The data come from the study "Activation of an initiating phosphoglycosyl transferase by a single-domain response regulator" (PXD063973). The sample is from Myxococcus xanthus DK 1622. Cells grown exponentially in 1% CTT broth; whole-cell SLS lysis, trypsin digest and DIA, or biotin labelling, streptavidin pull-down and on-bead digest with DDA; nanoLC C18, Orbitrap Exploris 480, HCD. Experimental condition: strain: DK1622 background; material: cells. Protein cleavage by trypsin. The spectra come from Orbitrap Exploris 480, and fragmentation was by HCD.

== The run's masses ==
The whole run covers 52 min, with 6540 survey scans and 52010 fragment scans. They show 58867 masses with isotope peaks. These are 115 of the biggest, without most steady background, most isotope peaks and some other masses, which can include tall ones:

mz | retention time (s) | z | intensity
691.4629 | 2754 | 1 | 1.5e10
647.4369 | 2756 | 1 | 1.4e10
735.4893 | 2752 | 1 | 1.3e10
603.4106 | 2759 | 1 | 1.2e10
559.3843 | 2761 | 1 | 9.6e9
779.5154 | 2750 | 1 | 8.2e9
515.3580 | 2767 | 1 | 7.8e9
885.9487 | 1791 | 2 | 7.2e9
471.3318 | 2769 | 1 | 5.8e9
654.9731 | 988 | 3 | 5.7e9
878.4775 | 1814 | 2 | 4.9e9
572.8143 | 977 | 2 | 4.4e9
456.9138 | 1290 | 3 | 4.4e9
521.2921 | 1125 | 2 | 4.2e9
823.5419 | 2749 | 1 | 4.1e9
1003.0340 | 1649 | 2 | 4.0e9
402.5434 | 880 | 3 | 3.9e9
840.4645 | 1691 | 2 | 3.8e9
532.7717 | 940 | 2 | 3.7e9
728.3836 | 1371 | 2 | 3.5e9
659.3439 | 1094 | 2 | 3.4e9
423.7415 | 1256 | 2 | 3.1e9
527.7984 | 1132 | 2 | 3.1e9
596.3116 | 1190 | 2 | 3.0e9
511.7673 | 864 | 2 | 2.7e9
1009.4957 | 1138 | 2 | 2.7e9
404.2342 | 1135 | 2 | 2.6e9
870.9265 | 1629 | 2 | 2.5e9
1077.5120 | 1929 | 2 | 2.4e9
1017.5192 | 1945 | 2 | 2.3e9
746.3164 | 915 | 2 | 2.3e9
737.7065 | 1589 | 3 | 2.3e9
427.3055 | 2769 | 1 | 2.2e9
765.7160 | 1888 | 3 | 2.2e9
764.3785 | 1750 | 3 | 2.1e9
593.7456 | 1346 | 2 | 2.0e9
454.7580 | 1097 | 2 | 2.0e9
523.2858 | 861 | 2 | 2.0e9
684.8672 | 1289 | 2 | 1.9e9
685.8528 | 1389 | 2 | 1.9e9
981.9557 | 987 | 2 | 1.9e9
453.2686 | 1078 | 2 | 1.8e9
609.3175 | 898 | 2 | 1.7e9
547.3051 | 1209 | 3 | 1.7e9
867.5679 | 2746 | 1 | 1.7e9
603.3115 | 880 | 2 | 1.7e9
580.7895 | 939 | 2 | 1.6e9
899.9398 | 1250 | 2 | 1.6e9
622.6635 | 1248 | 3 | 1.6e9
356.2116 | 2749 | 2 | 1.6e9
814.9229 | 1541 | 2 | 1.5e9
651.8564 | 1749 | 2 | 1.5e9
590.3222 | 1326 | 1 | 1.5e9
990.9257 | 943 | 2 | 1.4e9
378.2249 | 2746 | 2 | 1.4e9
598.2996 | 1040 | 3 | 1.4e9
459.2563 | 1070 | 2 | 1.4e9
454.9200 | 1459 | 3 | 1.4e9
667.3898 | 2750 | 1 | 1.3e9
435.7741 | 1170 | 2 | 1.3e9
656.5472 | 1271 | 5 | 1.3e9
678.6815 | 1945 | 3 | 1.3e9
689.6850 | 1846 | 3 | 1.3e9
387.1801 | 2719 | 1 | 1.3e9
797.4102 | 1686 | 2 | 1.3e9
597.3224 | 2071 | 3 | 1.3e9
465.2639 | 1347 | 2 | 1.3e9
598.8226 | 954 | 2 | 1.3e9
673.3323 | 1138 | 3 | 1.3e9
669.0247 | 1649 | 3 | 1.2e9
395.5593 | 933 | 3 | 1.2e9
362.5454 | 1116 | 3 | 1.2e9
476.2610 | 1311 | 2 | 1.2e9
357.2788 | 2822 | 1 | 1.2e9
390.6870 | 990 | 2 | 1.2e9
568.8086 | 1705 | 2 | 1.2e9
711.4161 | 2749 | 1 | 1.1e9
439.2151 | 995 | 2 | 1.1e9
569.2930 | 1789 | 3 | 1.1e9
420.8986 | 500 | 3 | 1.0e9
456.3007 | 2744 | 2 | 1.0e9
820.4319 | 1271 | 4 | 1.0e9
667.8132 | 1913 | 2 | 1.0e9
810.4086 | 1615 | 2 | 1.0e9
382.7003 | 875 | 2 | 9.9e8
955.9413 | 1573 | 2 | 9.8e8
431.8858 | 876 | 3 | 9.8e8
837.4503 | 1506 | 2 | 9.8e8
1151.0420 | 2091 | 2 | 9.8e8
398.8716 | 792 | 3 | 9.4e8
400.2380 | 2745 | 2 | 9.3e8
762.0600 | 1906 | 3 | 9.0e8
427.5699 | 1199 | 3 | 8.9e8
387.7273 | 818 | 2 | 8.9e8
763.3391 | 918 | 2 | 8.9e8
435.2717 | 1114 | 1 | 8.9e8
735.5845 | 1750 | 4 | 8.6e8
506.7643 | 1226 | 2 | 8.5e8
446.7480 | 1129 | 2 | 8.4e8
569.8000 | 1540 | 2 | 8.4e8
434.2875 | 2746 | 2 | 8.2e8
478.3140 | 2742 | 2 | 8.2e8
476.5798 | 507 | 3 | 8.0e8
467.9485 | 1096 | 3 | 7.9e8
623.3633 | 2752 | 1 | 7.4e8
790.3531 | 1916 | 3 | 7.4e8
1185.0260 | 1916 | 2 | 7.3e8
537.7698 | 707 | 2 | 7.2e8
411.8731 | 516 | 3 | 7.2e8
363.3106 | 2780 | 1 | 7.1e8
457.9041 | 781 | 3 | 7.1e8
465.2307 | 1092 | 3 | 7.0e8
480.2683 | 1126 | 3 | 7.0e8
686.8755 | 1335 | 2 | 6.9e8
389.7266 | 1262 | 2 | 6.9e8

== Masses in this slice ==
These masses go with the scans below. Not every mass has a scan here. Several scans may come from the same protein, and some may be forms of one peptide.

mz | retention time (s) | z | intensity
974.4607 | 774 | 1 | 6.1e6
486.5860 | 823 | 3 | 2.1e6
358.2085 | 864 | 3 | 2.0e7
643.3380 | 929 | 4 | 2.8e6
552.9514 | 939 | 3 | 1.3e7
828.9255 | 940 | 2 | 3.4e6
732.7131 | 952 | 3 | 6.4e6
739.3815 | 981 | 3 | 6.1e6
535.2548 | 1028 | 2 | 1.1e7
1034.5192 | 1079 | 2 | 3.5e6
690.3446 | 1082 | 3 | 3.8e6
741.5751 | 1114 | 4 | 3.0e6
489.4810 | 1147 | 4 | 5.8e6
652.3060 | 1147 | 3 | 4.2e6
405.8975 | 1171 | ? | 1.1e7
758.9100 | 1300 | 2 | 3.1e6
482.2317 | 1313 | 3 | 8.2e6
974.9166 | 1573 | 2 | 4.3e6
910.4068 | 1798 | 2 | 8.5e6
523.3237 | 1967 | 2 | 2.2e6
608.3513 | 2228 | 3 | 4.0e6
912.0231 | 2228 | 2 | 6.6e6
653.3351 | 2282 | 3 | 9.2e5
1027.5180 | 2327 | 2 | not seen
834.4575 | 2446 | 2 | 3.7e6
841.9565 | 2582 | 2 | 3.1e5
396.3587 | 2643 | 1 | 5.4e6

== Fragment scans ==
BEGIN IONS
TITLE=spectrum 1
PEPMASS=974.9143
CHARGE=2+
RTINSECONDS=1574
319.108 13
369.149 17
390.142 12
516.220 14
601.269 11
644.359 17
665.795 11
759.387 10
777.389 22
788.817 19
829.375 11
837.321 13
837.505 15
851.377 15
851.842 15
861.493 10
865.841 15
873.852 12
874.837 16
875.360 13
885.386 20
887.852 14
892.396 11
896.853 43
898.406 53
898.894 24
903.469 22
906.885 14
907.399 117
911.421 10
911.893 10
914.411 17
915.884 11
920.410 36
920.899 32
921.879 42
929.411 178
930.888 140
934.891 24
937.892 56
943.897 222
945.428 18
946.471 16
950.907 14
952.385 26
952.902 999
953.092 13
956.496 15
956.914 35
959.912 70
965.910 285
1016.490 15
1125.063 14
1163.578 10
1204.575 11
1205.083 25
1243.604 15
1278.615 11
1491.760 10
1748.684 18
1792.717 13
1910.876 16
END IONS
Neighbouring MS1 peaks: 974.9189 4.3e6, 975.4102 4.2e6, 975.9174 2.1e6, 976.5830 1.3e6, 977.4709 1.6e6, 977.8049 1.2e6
Peptide: no reliable match

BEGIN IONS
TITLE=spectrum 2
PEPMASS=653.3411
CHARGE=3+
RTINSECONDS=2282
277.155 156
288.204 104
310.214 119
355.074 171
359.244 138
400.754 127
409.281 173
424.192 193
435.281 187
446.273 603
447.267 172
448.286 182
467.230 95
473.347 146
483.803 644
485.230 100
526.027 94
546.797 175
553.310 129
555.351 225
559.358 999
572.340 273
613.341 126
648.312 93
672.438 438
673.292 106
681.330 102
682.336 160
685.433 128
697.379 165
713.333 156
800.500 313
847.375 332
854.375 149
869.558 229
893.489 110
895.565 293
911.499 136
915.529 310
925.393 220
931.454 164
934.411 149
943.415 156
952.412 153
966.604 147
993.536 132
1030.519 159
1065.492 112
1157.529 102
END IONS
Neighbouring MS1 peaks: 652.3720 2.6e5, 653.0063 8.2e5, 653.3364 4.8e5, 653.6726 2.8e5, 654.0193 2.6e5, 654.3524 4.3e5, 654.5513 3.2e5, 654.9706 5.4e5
Peptide: AGSPATGN(deam)GGTAVDQLLSALR isolated at M+1
Match probability: 90%
Protein: Uncharacterized protein (MXAN_5798, Q1D088)
Ion assignments: 559.358: y(5), 446.273: y(4), 672.438: y(6), 800.500: y(7), 915.529: y(8), 943.415: b(12), 359.244: y(3), 400.754: y(7)++, 288.204: y(2), 467.230: b(6)-H2O

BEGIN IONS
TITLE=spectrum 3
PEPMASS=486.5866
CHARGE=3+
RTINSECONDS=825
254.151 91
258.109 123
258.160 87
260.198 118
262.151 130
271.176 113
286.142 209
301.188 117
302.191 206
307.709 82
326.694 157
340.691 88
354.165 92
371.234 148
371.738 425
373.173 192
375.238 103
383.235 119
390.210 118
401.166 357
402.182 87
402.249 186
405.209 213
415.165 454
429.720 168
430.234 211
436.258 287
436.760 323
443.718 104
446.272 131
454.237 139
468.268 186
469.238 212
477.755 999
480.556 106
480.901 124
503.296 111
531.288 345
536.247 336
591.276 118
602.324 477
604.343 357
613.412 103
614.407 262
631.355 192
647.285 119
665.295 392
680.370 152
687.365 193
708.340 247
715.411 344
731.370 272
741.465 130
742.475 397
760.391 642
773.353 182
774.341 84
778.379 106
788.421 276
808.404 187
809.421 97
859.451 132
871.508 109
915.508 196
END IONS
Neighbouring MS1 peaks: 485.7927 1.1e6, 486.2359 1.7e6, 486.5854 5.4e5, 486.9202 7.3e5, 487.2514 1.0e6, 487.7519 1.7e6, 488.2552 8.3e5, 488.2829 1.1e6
Peptide: VKHSEVLEMTER
Match probability: 90%
Protein: Peptidase, M16 (Pitrilysin) family (MXAN_5035, Q1D2D3)
Ion assignments: 665.295: y(5), 536.247: y(4), 405.209: y(3), 680.370: b(6), 859.451: y(7)-H2O, 480.901: precursor-NH3+++, 647.285: y(5)-H2O, 778.379: y(6), 340.691: b(6)++

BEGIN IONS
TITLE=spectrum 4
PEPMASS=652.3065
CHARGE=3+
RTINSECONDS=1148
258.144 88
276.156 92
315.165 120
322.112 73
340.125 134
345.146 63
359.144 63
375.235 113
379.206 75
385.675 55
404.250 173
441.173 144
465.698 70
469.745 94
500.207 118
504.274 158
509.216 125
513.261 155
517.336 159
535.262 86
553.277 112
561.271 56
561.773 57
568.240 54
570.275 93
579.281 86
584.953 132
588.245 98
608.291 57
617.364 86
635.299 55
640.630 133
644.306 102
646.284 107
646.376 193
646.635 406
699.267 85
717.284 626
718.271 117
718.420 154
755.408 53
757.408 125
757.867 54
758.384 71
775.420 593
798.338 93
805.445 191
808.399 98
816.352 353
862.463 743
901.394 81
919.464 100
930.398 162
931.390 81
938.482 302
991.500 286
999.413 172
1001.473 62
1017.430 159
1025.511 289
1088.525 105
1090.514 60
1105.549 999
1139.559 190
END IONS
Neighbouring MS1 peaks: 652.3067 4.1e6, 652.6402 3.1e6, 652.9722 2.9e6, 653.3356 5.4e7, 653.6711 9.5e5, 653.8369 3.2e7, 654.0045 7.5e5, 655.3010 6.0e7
Peptide: DSHTFEVNSYEELKEK
Match probability: 99%
Protein: Proline--tRNA ligase (proS, Q1CXV1)
Ion assignments: 717.284: b(6), 775.420: y(6), 646.635: precursor-NH3+++, 816.352: b(7), 938.482: y(7), 1025.511: y(8), 646.376: y(5), 1139.559: y(9), 404.250: y(3), 999.413: b(9)-H2O, 930.398: b(8), 517.336: y(4), 1017.430: b(9), 513.261: y(8)++, 441.173: b(4), 340.125: b(3), 584.953: y(14)+++, 509.216: b(9)++, 757.408: y(6)-H2O, 500.207: b(9)-H2O++, 808.399: y(13)++, 588.245: b(5), 469.745: y(7)++, 798.338: b(7)-H2O, 570.275: y(9)++, 276.156: y(2), 258.144: y(2)-H2O, 699.267: b(6)-H2O, 379.206: y(6)-H2O++, 322.112: b(3)-H2O, 758.384: y(6)-NH3, 465.698: b(8)++, 359.144: b(6)++, 561.773: y(9)-NH3++, 561.271: y(9)-H2O++, 757.867: y(12)++

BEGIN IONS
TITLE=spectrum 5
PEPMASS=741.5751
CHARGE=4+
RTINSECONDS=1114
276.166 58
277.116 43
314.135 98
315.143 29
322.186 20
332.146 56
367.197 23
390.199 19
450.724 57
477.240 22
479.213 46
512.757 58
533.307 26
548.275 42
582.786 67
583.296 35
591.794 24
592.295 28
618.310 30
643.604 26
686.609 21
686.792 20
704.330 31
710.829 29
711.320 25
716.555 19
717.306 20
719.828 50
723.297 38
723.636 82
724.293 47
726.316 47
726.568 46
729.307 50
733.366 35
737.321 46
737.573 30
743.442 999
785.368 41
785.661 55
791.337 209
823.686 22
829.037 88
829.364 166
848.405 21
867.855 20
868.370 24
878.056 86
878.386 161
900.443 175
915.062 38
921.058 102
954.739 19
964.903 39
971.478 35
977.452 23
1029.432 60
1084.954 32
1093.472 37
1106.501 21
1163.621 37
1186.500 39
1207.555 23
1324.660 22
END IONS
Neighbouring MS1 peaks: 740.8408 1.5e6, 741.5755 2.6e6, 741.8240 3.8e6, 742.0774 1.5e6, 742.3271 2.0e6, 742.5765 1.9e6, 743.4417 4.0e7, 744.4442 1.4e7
Peptide: TTEFLWQEGHTC(cam)HETEEDAEKETR
Match probability: 99%
Protein: Proline--tRNA ligase (proS, Q1CXV1)
Ion assignments: 791.337: y(19)+++, 829.364: y(20)+++ isotope, 878.386: y(21)+++ isotope, 921.058: y(22)+++, 314.135: b(3)-H2O, 829.037: y(20)+++, 878.056: y(21)+++, 1029.432: y(17)++, 276.166: y(2), 332.146: b(3), 729.307: y(18)+++, 479.213: b(4), 737.321: y(12)++, 1186.500: y(19)++, 964.903: y(16)++, 1093.472: y(18)++, 1084.954: y(18)-NH3++, 592.295: b(5), 533.307: y(4), 643.604: y(16)+++, 977.452: y(8), 1207.555: y(10), 367.197: y(6)++, 1106.501: y(9), 686.609: y(17)+++, 848.405: y(7), 867.855: y(14)++, 954.739: y(23)+++

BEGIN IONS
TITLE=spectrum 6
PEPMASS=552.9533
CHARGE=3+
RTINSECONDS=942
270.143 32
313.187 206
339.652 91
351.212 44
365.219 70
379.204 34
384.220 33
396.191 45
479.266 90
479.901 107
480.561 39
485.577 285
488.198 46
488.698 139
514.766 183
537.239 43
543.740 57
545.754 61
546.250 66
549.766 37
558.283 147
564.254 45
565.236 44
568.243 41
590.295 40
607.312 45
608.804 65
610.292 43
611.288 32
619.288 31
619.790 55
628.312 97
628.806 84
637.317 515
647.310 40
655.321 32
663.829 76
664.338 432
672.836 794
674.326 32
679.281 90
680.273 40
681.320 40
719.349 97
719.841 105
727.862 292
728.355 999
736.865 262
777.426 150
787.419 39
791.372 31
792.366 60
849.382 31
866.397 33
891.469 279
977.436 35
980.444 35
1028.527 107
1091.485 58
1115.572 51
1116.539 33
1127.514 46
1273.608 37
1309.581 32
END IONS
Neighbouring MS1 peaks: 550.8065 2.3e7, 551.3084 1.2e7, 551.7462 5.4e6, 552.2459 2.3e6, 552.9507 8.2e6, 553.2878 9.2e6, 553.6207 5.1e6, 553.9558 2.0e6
Peptide: ALQAGTSHNLGQNFAK
Match probability: 99%
Protein: Proline--tRNA ligase (proS, Q1CXV1)
Ion assignments: 728.355: y(14)-NH3++, 672.836: y(13)++, 637.317: y(12)++, 664.338: y(6), 727.862: y(14)-H2O++, 891.469: y(8), 736.865: y(14)++, 313.187: b(3), 514.766: y(9)++, 777.426: y(7), 558.283: y(10)++, 1028.527: y(9), 628.312: y(12)-H2O++, 479.266: y(4), 628.806: y(12)-NH3++, 663.829: y(13)-H2O++, 365.219: y(3), 608.804: y(11)++, 647.310: y(6)-NH3, 590.295: y(5)-NH3, 549.766: y(10)-NH3++, 384.220: b(4)

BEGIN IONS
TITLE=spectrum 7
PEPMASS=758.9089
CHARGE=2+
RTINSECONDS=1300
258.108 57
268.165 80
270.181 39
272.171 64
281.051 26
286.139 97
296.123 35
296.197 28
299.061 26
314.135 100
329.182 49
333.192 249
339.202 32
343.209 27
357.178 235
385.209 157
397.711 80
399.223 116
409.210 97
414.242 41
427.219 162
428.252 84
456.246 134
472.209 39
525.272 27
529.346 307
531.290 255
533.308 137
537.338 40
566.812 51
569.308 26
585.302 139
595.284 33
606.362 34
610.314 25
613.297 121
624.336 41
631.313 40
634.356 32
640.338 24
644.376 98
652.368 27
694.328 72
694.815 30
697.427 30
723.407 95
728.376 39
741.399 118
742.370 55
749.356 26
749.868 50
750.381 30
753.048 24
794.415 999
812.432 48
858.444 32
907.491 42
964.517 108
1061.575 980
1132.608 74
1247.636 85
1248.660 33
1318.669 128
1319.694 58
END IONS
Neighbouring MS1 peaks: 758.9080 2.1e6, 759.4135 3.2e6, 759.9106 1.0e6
Peptide: VVADAPGLPGPEAAPR
Match probability: 99%
Protein: Peptidase, M16 (Pitrilysin) family (MXAN_5035, Q1D2D3)
Ion assignments: 794.415: y(8), 1061.575: y(11), 531.290: y(11)++, 357.178: int. VADA, 385.209: b(4), 456.246: b(5), 1318.669: y(14), 964.517: y(10), 286.139: int. VAD, 723.407: b(8), 1247.636: y(13), 428.252: a(5), 397.711: y(8)++, 268.165: int. PGL, 1132.608: y(12), 272.171: y(2), 258.108: int. ADA, 566.812: y(12)++, 907.491: y(9), 414.242: y(4), 270.181: b(3), 339.202: int. APGL, 343.209: y(3), 525.272: y(5)-H2O, 610.314: b(7), 640.338: y(6)

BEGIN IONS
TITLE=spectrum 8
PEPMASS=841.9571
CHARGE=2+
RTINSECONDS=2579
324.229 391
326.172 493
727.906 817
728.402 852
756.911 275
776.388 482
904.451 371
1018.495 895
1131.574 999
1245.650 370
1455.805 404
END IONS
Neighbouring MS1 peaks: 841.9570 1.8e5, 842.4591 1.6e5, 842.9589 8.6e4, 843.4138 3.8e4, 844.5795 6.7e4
Peptide: DLPLLLNQWANVMR
Match probability: 90%
Protein: Proline--tRNA ligase (proS, Q1CXV1)
Ion assignments: 1131.574: y(9), 1018.495: y(8), 728.402: y(12)++ isotope, 727.906: y(12)++, 326.172: b(3), 776.388: y(6), 324.229: int. LPL, 904.451: y(7)

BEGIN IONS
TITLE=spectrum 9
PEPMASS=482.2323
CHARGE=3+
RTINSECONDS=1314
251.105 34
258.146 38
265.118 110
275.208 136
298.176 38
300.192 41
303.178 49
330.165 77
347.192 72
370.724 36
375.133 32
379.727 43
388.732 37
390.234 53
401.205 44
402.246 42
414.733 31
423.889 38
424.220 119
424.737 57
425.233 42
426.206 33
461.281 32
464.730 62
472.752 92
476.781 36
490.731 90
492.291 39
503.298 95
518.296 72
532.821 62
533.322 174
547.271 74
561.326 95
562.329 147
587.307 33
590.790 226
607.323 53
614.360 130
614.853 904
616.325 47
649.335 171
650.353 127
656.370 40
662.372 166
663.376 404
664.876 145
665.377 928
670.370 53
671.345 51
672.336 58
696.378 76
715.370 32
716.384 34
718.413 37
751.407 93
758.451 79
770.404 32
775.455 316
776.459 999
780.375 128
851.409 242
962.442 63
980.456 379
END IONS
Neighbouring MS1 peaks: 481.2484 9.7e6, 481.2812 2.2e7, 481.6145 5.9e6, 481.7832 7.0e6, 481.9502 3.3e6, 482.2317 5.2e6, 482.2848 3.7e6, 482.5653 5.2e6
Peptide: TYSIEAMMQDKK
Match probability: 99%
Protein: Proline--tRNA ligase (proS, Q1CXV1)
Ion assignments: 980.456: y(8), 851.409: y(7), 590.790: y(10)++, 649.335: y(5), 275.208: y(2), 780.375: y(6), 265.118: b(2), 490.731: y(8)++, 330.165: int. SIE, 547.271: y(9)++, 518.296: y(4), 962.442: y(8)-H2O, 390.234: y(3), 401.205: int. SIEA, 426.206: y(7)++, 375.133: int. MQD

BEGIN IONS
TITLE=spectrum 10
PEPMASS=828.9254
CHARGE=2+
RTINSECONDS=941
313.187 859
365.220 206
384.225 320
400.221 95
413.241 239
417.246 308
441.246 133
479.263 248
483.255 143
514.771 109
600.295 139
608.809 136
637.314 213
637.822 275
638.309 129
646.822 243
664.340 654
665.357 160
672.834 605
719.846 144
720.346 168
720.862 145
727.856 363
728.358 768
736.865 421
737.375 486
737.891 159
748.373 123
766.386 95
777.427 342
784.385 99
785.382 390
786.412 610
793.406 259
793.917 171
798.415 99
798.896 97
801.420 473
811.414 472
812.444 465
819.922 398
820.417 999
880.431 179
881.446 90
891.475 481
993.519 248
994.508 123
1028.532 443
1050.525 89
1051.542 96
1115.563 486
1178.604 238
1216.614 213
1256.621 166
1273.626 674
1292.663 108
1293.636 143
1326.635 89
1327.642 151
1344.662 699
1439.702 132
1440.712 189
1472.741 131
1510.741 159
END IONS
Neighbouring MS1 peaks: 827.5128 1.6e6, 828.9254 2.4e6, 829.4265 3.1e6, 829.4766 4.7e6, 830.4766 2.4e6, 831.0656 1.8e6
Same neutral mass as scan 6, at another charge and at about the same time. The peaks in common include scan 6's y(7), y(8), y(9), y(9)++, y(11)++, y(12)++, y(13)++ and y(14)++.
Peptide: ALQAGTSHNLGQNFAK
Match probability: 99%
Protein: Proline--tRNA ligase (proS, Q1CXV1)
Ion assignments: 820.417: precursor-NH3++, 313.187: b(3), 728.358: y(14)-NH3++, 1344.662: y(13), 1273.626: y(12), 664.340: y(6), 672.834: y(13)++, 1115.563: y(10), 891.475: y(8), 1028.532: y(9), 736.865: y(14)++, 819.922: precursor-H2O++, 727.856: y(14)-H2O++, 777.427: y(7), 384.225: b(4), 637.822: b(13)-H2O++, 793.406: y(15)++, 993.519: b(10), 479.263: y(4), 646.822: b(13)++, 1178.604: b(12), 637.314: y(12)++, 1216.614: y(11), 365.220: y(3), 1440.712: b(14) isotope, 880.431: b(9), 720.346: b(14)++, 1256.621: y(12)-NH3, 1510.741: b(15), 1327.642: y(13)-NH3, 600.295: y(11)-NH3++, 608.809: y(11)++, 441.246: b(5), 1439.702: b(14), 1472.741: y(14), 638.309: b(13)-NH3++, 748.373: b(8)-H2O, 514.771: y(9)++, 766.386: b(8), 1326.635: y(13)-H2O, 1050.525: b(11)

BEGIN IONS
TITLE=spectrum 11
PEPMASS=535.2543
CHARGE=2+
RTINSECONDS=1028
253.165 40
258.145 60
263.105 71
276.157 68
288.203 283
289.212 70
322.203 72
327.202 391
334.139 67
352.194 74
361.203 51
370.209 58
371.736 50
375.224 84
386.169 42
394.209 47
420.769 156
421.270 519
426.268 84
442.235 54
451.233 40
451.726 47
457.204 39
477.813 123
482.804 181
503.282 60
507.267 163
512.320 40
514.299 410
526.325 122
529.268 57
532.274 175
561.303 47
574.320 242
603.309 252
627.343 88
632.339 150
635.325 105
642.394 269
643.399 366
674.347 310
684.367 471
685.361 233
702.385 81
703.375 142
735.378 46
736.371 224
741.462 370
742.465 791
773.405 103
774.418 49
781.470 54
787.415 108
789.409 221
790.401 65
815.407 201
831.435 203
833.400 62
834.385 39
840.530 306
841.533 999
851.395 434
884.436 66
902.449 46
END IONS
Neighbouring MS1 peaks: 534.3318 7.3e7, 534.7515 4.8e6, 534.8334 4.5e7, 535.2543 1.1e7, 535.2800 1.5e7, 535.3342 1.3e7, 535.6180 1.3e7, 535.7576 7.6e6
Peptide: AFDTQFQGR
Match probability: 90%
Protein: Proline--tRNA ligase (proS, Q1CXV1)
Ion assignments: 851.395: y(7), 736.371: y(6), 507.267: y(4), 635.325: y(5), 334.139: b(3)
Probable second peptide in the scan: LRIEDGMSQAQVEK, charge 3, m/z 535.28; its peaks: 276.157: y(2), 375.224: y(3), 503.282: y(4), 512.320: b(4), 574.320: y(5), 627.343: b(5), 684.367: b(6), 789.409: y(7), 815.407: b(7)

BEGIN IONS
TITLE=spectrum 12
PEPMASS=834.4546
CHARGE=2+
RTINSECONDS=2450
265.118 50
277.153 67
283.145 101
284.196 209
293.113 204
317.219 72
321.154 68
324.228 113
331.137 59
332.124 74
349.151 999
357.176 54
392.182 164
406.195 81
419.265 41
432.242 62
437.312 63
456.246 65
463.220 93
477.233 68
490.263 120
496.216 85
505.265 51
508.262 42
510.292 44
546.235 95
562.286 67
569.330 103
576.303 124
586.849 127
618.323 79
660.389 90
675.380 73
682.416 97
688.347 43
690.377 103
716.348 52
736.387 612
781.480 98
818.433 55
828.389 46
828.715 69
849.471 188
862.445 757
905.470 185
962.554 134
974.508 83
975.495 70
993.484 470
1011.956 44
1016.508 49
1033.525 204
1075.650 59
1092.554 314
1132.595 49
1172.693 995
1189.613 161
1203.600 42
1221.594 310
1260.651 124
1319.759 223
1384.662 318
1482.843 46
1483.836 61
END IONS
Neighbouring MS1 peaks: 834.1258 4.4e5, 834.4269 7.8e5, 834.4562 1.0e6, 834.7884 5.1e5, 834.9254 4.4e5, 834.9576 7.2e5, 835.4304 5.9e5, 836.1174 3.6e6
Peptide: NAYFPLLIPESYLK
Match probability: 99%
Protein: Proline--tRNA ligase (proS, Q1CXV1)
Ion assignments: 349.151: b(3), 1172.693: y(10), 736.387: y(6), 1319.759: y(11), 849.471: y(7), 962.554: y(8), 586.849: y(10)++, 324.228: int. PLL, 660.389: y(11)++, 496.216: b(4), 332.124: b(3)-NH3, 321.154: a(3), 437.312: int. PLLI, 331.137: b(3)-H2O, 1075.650: y(9), 510.292: y(4), 688.347: b(6)-H2O
Probable second peptide in the scan: VLDGAILVLC(cam)SVAGVQSQSITVDR, charge 3, m/z 834.12; its peaks: 456.246: b(5), 490.263: y(4), 569.330: b(6), 682.416: b(7), 690.377: y(6), 781.480: b(8), 818.433: y(7), 905.470: y(8), 1033.525: y(9), 1132.595: y(10), 1189.613: y(11), 1260.651: y(12)

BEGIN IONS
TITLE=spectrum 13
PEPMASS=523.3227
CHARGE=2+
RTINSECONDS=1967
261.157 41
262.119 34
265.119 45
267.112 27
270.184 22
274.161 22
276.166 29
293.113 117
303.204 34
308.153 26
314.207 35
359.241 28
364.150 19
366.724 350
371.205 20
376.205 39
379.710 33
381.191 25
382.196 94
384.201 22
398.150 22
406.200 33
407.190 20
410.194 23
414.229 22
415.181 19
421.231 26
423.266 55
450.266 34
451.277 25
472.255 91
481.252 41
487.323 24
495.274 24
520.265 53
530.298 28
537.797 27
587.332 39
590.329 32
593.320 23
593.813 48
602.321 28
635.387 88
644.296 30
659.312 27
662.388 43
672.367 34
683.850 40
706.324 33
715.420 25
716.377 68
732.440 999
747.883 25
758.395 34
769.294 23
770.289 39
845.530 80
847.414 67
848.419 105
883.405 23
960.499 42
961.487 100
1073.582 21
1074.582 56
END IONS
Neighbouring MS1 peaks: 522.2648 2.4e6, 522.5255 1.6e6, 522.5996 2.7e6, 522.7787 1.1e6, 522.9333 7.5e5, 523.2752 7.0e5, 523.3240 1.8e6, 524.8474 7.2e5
Peptide: SLIPLYLAR
Match probability: 50%
Next best: something else - 50%
Protein: Uncharacterized protein (MXAN_5798, Q1D088), if the peptide is right
Ion assignments: 732.440: y(6), 366.724: y(6)++, 635.387: y(5), 845.530: y(7), 423.266: y(7)++, 314.207: b(3), 359.241: y(3), 715.420: y(6)-NH3
Probable second peptide in the scan: AGAYELLMEHFVGK, charge 3, m/z 522.27; its peaks: 303.204: y(3), 587.332: y(5), 716.377: y(6), 847.414: y(7), 960.499: y(8), 1073.582: y(9)

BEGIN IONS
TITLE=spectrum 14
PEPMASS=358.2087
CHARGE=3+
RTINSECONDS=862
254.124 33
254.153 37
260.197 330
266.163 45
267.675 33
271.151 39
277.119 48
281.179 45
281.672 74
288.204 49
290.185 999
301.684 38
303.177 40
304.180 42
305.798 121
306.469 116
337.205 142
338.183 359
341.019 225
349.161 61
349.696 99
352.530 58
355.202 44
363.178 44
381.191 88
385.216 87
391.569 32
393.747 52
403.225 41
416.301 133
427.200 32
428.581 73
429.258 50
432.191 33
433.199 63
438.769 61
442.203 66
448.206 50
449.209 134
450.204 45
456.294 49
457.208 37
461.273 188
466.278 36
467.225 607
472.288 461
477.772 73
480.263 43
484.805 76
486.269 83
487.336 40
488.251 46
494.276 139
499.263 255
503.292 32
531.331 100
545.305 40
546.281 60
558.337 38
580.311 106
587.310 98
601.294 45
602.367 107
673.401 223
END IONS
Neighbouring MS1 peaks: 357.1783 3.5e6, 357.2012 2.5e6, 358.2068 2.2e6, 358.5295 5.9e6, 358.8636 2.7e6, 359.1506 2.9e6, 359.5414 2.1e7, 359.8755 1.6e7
Peptide: TNALAADLRK
Match probability: 90%
Protein: Proline--tRNA ligase (proS, Q1CXV1)
Ion assignments: 673.401: y(6), 337.205: y(6)++, 416.301: y(3), 602.367: y(5), 531.331: y(4), 477.772: y(9)-NH3++, 352.530: precursor-NH3+++, 393.747: y(7)++, 429.258: y(8)++, 266.163: y(4)++, 301.684: y(5)++
Probable second peptide in the scan: HKDLLEYR, charge 3, m/z 358.53; its peaks: 338.183: y(2), 381.191: b(3), 467.225: y(3), 494.276: b(4), 580.311: y(4)

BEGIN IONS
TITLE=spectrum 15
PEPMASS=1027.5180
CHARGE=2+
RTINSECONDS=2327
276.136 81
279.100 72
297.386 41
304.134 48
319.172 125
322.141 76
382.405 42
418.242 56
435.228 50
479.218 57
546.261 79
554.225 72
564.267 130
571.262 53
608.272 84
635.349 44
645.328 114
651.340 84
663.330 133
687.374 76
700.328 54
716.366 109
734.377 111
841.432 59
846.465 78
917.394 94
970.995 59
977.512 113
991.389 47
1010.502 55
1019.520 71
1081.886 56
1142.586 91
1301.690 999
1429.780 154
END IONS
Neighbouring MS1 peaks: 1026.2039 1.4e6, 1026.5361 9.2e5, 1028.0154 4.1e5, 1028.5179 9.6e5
Peptide: no confident match
Part of the spectrum fits: TVYDFQPNLMSDLLVSGR, charge 2, m/z 1028.02; its peaks: 319.172: y(3), 418.242: y(4), 846.465: y(8), 977.512: y(9), 1301.690: y(12)

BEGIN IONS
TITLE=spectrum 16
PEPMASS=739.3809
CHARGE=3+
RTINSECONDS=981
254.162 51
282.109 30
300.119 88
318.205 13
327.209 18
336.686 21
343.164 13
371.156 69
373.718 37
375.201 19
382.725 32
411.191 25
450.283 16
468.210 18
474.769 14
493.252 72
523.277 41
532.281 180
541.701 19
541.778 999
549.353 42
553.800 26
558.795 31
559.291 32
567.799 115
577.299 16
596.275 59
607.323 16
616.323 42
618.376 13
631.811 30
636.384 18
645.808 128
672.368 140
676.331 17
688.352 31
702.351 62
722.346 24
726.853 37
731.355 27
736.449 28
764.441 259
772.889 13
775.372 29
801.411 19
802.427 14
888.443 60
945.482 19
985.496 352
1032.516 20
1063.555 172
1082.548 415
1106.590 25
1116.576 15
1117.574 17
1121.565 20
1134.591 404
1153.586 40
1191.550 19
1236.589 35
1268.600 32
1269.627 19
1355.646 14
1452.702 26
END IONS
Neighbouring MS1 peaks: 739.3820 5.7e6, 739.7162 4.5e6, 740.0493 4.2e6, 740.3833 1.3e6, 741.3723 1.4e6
Peptide: PRPVVSQPSDAPPSEPTVAER
Match probability: 99%
Protein: Uncharacterized protein (MXAN_5798, Q1D088)
Ion assignments: 541.778: y(10)++, 1082.548: y(10), 1134.591: b(11), 985.496: y(9), 764.441: b(7), 532.281: b(10)++, 1063.555: b(10), 672.368: y(6), 567.799: b(11)++, 300.119: int. PSD, 493.252: y(9)++, 371.156: int. PSDA, 888.443: y(8), 254.162: b(2), 616.323: b(12)++, 549.353: b(5), 523.277: b(10)-H2O++, 1153.586: y(11), 373.718: b(7)-H2O++, 726.853: y(14)++, 559.291: b(11)-NH3++, 382.725: b(7)++, 558.795: b(11)-H2O++, 282.109: int. PSD-H2O, 736.449: a(7), 1452.702: y(14), 1106.590: a(11), 411.191: int. PPSE, 336.686: y(6)++, 375.201: y(3), 801.411: y(7), 468.210: int. PSDAP, 636.384: b(6), 1117.574: b(11)-NH3, 577.299: y(11)++, 450.283: b(4), 607.323: b(12)-H2O++, 1116.576: b(11)-H2O, 474.769: b(9)++, 1355.646: y(13), 618.376: b(6)-H2O, 772.889: b(15)++

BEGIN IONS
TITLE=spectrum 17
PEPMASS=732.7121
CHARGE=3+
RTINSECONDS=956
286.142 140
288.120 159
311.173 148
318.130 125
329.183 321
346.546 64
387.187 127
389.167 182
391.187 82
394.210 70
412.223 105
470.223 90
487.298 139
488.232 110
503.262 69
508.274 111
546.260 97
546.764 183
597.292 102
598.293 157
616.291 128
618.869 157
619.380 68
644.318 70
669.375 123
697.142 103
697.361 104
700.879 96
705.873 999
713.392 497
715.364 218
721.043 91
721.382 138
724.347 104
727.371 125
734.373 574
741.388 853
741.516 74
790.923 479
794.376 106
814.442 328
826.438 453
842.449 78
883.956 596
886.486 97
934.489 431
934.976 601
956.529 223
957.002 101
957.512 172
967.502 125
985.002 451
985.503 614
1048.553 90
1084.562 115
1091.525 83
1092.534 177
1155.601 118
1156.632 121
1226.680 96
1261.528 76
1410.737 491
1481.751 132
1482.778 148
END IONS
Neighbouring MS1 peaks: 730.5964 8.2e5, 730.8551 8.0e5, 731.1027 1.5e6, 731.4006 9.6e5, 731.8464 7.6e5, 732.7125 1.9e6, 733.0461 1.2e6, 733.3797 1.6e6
Peptide: GAVTTDAVAPSAAQAATPEPSRK
Match probability: 99%
Protein: Uncharacterized protein (MXAN_5798, Q1D088)
Ion assignments: 705.873: y(14)++, 741.388: y(15)++, 985.503: y(20)++ isotope, 883.956: y(18)++, 713.392: y(6), 1410.737: y(14), 790.923: y(16)++, 826.438: y(17)++, 985.002: y(20)++, 934.489: y(19)++, 814.442: y(7), 329.183: b(4), 956.529: y(9), 715.364: b(8), 389.167: int. TTDA, 288.120: int. TDA, 598.293: b(7)-H2O, 311.173: b(4)-H2O, 286.142: int. DAV, 487.298: y(4), 1481.751: y(15), 616.291: b(7), 387.187: int. TDAV, 318.130: int. TTD, 1155.601: y(11), 1084.562: y(10), 412.223: b(5)-H2O, 697.361: b(8)-H2O

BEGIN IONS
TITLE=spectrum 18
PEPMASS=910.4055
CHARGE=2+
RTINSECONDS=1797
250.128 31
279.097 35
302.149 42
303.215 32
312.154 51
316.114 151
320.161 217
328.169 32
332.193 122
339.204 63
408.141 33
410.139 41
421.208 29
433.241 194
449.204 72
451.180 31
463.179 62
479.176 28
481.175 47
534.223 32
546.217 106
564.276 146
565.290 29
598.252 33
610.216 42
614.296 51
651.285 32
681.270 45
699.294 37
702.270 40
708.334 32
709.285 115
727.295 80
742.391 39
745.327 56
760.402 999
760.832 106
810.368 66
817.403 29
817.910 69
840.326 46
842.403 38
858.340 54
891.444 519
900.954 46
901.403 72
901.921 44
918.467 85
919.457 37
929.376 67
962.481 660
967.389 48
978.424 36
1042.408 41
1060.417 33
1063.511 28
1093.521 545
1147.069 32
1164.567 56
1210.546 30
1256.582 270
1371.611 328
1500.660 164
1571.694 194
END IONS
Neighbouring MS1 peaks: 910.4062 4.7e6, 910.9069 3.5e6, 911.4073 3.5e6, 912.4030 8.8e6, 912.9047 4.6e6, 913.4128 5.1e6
Peptide: TFAEDYMAMPVMTGQK
Match probability: 99%
Protein: Proline--tRNA ligase (proS, Q1CXV1)
Ion assignments: 760.402: y(7), 962.481: y(9), 1093.521: y(10), 891.444: y(8), 1371.611: y(12), 1256.582: y(11), 320.161: b(3), 1571.694: y(14), 433.241: y(4), 1500.660: y(13), 316.114: int. AED, 332.193: y(3), 709.285: b(6)-H2O, 546.217: b(5)-H2O, 727.295: b(6), 901.403: precursor-H2O++, 449.204: b(4), 929.376: b(8), 858.340: b(7), 614.296: int. PVMTGQ, 481.175: int. DYMA, 840.326: b(7)-H2O, 302.149: b(3)-H2O, 1042.408: b(9)-H2O, 410.139: int. DYM, 742.391: y(7)-H2O, 279.097: int. DY, 1060.417: b(9), 408.141: int. EDY, 328.169: int. MPV, 421.208: a(4), 479.176: int. AEDY

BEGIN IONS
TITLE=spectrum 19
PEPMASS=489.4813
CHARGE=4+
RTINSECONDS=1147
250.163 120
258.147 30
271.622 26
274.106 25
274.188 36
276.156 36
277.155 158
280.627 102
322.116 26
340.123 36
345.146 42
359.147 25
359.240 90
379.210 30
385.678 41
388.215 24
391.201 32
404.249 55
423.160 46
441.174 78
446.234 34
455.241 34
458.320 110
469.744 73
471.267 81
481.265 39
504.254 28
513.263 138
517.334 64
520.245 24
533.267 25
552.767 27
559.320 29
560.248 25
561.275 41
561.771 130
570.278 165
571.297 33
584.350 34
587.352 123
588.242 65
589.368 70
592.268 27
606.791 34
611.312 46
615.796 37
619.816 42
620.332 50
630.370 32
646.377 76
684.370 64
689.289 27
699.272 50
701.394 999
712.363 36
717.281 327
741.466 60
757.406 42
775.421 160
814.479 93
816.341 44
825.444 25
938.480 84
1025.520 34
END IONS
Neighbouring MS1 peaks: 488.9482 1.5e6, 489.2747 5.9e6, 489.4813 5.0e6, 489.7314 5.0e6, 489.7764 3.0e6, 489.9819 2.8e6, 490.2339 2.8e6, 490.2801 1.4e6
The same neutral mass as scan 4, at another charge and at about the same time. Shared peaks include that scan's y(4), y(5), y(6), y(7), y(7)++, y(8), y(8)++ and y(9)++.
Peptide: DSHTFEVNSYEELKEK
Match probability: 99%
Protein: Proline--tRNA ligase (proS, Q1CXV1)
Ion assignments: 717.281: b(6), 570.278: y(9)++, 775.421: y(6), 513.263: y(8)++, 561.771: y(9)-NH3++, 250.163: y(4)-H2O++, 938.480: y(7), 441.174: b(4), 646.377: y(5), 469.744: y(7)++, 588.242: b(5), 517.334: y(4), 404.249: y(3), 699.272: b(6)-H2O, 611.312: y(10)-NH3++, 423.160: b(4)-H2O, 816.341: b(7), 757.406: y(6)-H2O, 619.816: y(10)++, 561.275: y(9)-H2O++, 276.156: y(2), 340.123: b(3), 1025.520: y(8), 379.210: y(6)-H2O++, 258.147: y(2)-H2O, 504.254: y(8)-H2O++, 689.289: a(6), 322.116: b(3)-H2O, 560.248: a(5), 359.147: b(6)++, 388.215: y(6)++
Probable second peptide in the scan: YINEVLAR, charge 2, m/z 489.27; its peaks: 277.155: b(2), 359.240: y(3), 587.352: y(5), 701.394: y(6), 814.479: y(7)

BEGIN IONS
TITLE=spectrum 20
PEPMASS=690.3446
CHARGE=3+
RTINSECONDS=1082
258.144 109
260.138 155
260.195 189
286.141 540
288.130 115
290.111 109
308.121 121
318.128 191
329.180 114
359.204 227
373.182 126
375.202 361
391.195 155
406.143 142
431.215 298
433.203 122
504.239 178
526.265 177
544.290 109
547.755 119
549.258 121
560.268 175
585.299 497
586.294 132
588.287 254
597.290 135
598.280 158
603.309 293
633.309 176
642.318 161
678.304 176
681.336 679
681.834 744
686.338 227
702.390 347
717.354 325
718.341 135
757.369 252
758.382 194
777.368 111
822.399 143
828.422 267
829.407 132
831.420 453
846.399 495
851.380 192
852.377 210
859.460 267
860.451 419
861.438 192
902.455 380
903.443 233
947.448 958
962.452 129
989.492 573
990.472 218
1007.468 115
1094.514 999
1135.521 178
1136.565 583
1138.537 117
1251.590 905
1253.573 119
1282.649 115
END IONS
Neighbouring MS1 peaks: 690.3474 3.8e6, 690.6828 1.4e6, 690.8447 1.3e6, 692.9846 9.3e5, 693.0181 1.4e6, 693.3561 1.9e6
Peptide: GAVTTDAVAPSAAQ(deam)AATPEPSR
Match probability: 60%
Next best: GAVTTDAVAPSAAQAATPEPSR isolated at M+1 - 5%; something else - 35%
Deamidation and a 13C precursor both add about 1 Da.
Protein: Uncharacterized protein (MXAN_5798, Q1D088), if the peptide is right
Ion assignments (top candidate): 585.299: y(5), 828.422: y(8), 757.369: y(7), 359.204: y(3), 686.338: y(6), 633.309: y(13)-H2O++, 642.318: y(13)++, 598.280: b(7)-H2O, 962.452: y(20)-NH3++, 329.180: b(4)

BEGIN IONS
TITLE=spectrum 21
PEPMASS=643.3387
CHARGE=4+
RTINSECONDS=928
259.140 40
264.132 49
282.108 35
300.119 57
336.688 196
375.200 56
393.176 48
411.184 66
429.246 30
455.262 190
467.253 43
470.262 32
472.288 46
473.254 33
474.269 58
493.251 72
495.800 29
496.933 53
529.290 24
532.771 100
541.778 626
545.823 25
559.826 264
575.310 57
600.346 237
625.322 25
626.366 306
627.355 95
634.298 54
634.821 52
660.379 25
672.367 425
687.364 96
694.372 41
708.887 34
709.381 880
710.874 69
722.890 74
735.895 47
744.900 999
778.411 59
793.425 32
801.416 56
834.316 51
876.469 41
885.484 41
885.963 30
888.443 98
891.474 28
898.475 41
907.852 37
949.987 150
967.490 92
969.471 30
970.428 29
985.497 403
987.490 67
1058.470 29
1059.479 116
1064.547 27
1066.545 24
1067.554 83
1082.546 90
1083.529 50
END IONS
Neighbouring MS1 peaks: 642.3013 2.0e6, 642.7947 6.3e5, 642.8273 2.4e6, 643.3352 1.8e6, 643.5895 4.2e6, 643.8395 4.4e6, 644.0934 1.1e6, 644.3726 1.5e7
Compared with scan 16, this peptide measures about 354.20 Da heavier. The peaks in common include that scan's y(6), y(6)++, y(7), y(8), y(9), y(9)++, y(10) and y(10)++. Moved by the same mass, divided by the ion's charge: that scan's b(7)++ to 559.826 (b(10)++ here), b(10)++ to 709.381 (b(13)++ here), b(11)++ to 744.900 (b(14)++ here), b(12)++ to 793.425 (b(15)++ here), b(15)++ to 949.987 (b(18)++ here).
Peptide: TPRPRPVVSQPSDAPPSEPTVAER
Match probability: 99%
Protein: Uncharacterized protein (MXAN_5798, Q1D088)
Ion assignments: 744.900: b(14)++, 709.381: b(13)++, 541.778: y(10)++, 672.367: y(6), 985.497: y(9), 559.826: b(10)++, 336.688: y(6)++, 949.987: b(18)++, 532.771: y(10)-H2O++, 888.443: y(8), 967.490: y(9)-H2O, 1082.546: y(10), 493.251: y(9)++, 474.269: y(4), 575.310: y(5), 300.119: int. PSD, 375.200: y(3), 801.416: y(7), 496.933: b(14)+++, 735.895: b(14)-H2O++, 876.469: b(17)-H2O++, 282.108: int. PSD-H2O, 473.254: b(13)+++, 793.425: b(15)++, 495.800: b(9)++, 1064.547: y(10)-H2O, 529.290: b(15)+++

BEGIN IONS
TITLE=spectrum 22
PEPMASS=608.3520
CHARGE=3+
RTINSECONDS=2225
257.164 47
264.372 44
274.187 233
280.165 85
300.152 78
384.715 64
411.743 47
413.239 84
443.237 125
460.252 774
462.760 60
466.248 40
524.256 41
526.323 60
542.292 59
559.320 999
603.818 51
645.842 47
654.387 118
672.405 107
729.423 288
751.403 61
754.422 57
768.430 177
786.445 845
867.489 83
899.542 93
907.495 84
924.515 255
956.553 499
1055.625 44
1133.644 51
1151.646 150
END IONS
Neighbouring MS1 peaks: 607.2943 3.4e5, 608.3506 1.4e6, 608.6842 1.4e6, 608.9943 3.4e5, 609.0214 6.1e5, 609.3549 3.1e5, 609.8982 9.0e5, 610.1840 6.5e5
Peptide: LEGLLQNVGLGGIVGEVR
Match probability: 99%
Protein: Uncharacterized protein (MXAN_5798, Q1D088)
Ion assignments: 559.320: y(5), 786.445: y(8), 460.252: y(4), 956.553: y(10), 729.423: y(7), 924.515: b(9), 274.187: y(2), 768.430: b(7), 1151.646: b(12), 654.387: b(6), 672.405: y(6), 899.542: y(9), 280.165: y(5)++, 413.239: b(4), 907.495: b(9)-NH3, 867.489: b(8), 300.152: b(3), 384.715: y(8)-H2O++, 751.403: b(7)-NH3, 526.323: b(5), 542.292: y(5)-NH3, 1133.644: b(12)-H2O, 257.164: y(2)-NH3, 1055.625: y(11)

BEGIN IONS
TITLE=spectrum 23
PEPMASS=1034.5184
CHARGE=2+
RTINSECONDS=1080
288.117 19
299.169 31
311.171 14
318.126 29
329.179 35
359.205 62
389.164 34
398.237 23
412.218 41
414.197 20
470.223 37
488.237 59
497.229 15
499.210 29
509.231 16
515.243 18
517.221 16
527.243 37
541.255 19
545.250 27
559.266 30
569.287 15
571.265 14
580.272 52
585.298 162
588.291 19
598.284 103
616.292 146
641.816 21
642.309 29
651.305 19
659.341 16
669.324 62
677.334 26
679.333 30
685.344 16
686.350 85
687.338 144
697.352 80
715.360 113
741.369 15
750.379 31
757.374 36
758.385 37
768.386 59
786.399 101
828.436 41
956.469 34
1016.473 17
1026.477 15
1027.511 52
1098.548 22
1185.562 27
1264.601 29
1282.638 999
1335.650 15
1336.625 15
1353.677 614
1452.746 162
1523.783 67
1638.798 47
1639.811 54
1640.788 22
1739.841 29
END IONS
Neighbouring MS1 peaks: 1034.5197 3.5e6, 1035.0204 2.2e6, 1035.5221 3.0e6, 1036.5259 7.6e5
Against scan 17, this peptide measures about 128.09 Da lighter. Recurring here: scan 17's b(4), b(7) and b(8). Moved by the same mass: scan 17's y(4) to 359.205 (y(3) here), y(6) to 585.298 (y(5) here), y(7) to 686.350 (y(6) here), y(9) to 828.436 (y(8) here), y(10) to 956.469 (y(9) here).
Peptide: GAVTTDAVAPSAAQAATPEPSR
Match probability: 99%
Protein: Uncharacterized protein (MXAN_5798, Q1D088)
Ion assignments: 1282.638: y(13), 1353.677: y(14), 1452.746: y(15), 585.298: y(5), 616.292: b(7), 715.360: b(8), 598.284: b(7)-H2O, 786.399: b(9), 686.350: y(6), 697.352: b(8)-H2O, 1523.783: y(16), 359.205: y(3), 669.324: y(6)-NH3, 488.237: y(4), 768.386: b(9)-H2O, 1639.811: y(17) isotope, 1027.511: y(10), 1638.798: y(17), 412.218: b(5)-H2O, 828.436: y(8), 527.243: b(6)-H2O, 757.374: y(7), 329.179: b(4), 389.164: int. TTDA, 956.469: y(9), 1739.841: y(18), 318.126: int. TTD, 545.250: b(6), 677.334: y(14)++, 1098.548: y(11), 641.816: y(13)++, 288.117: int. TDA, 1336.625: y(14)-NH3, 1335.650: y(14)-H2O, 311.171: b(4)-H2O

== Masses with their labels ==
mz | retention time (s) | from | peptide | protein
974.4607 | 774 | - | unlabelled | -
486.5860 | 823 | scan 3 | VKHSEVLEMTER | Peptidase, M16 (Pitrilysin) family (Q1D2D3)
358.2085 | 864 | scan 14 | TNALAADLRK | proS
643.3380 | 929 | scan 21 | TPRPRPVVSQPSDAPPSEPTVAER | Uncharacterized protein (Q1D088)
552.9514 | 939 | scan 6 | ALQAGTSHNLGQNFAK | proS
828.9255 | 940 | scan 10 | ALQAGTSHNLGQNFAK | proS
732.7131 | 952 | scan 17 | GAVTTDAVAPSAAQAATPEPSRK | Uncharacterized protein (Q1D088)
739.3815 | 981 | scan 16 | PRPVVSQPSDAPPSEPTVAER | Uncharacterized protein (Q1D088)
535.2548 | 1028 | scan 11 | AFDTQFQGR | proS
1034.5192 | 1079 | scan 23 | GAVTTDAVAPSAAQAATPEPSR | Uncharacterized protein (Q1D088)
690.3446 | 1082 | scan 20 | GAVTTDAVAPSAAQ(deam)AATPEPSR (uncertain) | Uncharacterized protein (Q1D088), if the peptide is right
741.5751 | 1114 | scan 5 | TTEFLWQEGHTC(cam)HETEEDAEKETR | proS
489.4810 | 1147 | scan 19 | DSHTFEVNSYEELKEK | proS
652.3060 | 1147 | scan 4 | DSHTFEVNSYEELKEK | proS
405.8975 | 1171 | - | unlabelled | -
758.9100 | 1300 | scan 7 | VVADAPGLPGPEAAPR | Peptidase, M16 (Pitrilysin) family (Q1D2D3)
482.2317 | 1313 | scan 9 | TYSIEAMMQDKK | proS
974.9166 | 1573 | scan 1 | unlabelled | -
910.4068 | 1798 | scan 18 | TFAEDYMAMPVMTGQK | proS
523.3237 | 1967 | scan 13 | SLIPLYLAR (only a guess) | Uncharacterized protein (Q1D088), if the peptide is right
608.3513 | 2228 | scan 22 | LEGLLQNVGLGGIVGEVR | Uncharacterized protein (Q1D088)
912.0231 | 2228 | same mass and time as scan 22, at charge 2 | LEGLLQNVGLGGIVGEVR | Uncharacterized protein (Q1D088)
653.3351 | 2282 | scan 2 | AGSPATGN(deam)GGTAVDQLLSALR isolated at M+1 | Uncharacterized protein (Q1D088)
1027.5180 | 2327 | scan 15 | unlabelled | -
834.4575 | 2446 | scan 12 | NAYFPLLIPESYLK | proS
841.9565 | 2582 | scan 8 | DLPLLLNQWANVMR | proS
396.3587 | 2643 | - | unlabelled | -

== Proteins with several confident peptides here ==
- Scans 2, 16, 17, 21, 22 and 23: 6 peptides of Uncharacterized protein (MXAN_5798, Q1D088). These scans cover residues 110-127, 163-186, 191-213 and 262-282 of its 382 residues. Scans 13 and 20 may belong here too.
- Scans 3 and 7: 2 peptides of Peptidase, M16 (Pitrilysin) family (MXAN_5035, Q1D2D3). These scans cover residues 196-207 and 420-435 of its 443 residues.
- Scans 4, 5, 6, 8, 9, 10, 11, 12, 14, 18 and 19: 9 peptides of Proline--tRNA ligase (proS, Q1CXV1). These scans cover residues 69-82, 133-146, 157-180, 188-203, 215-251, 315-324 and 409-424 of its 483 residues.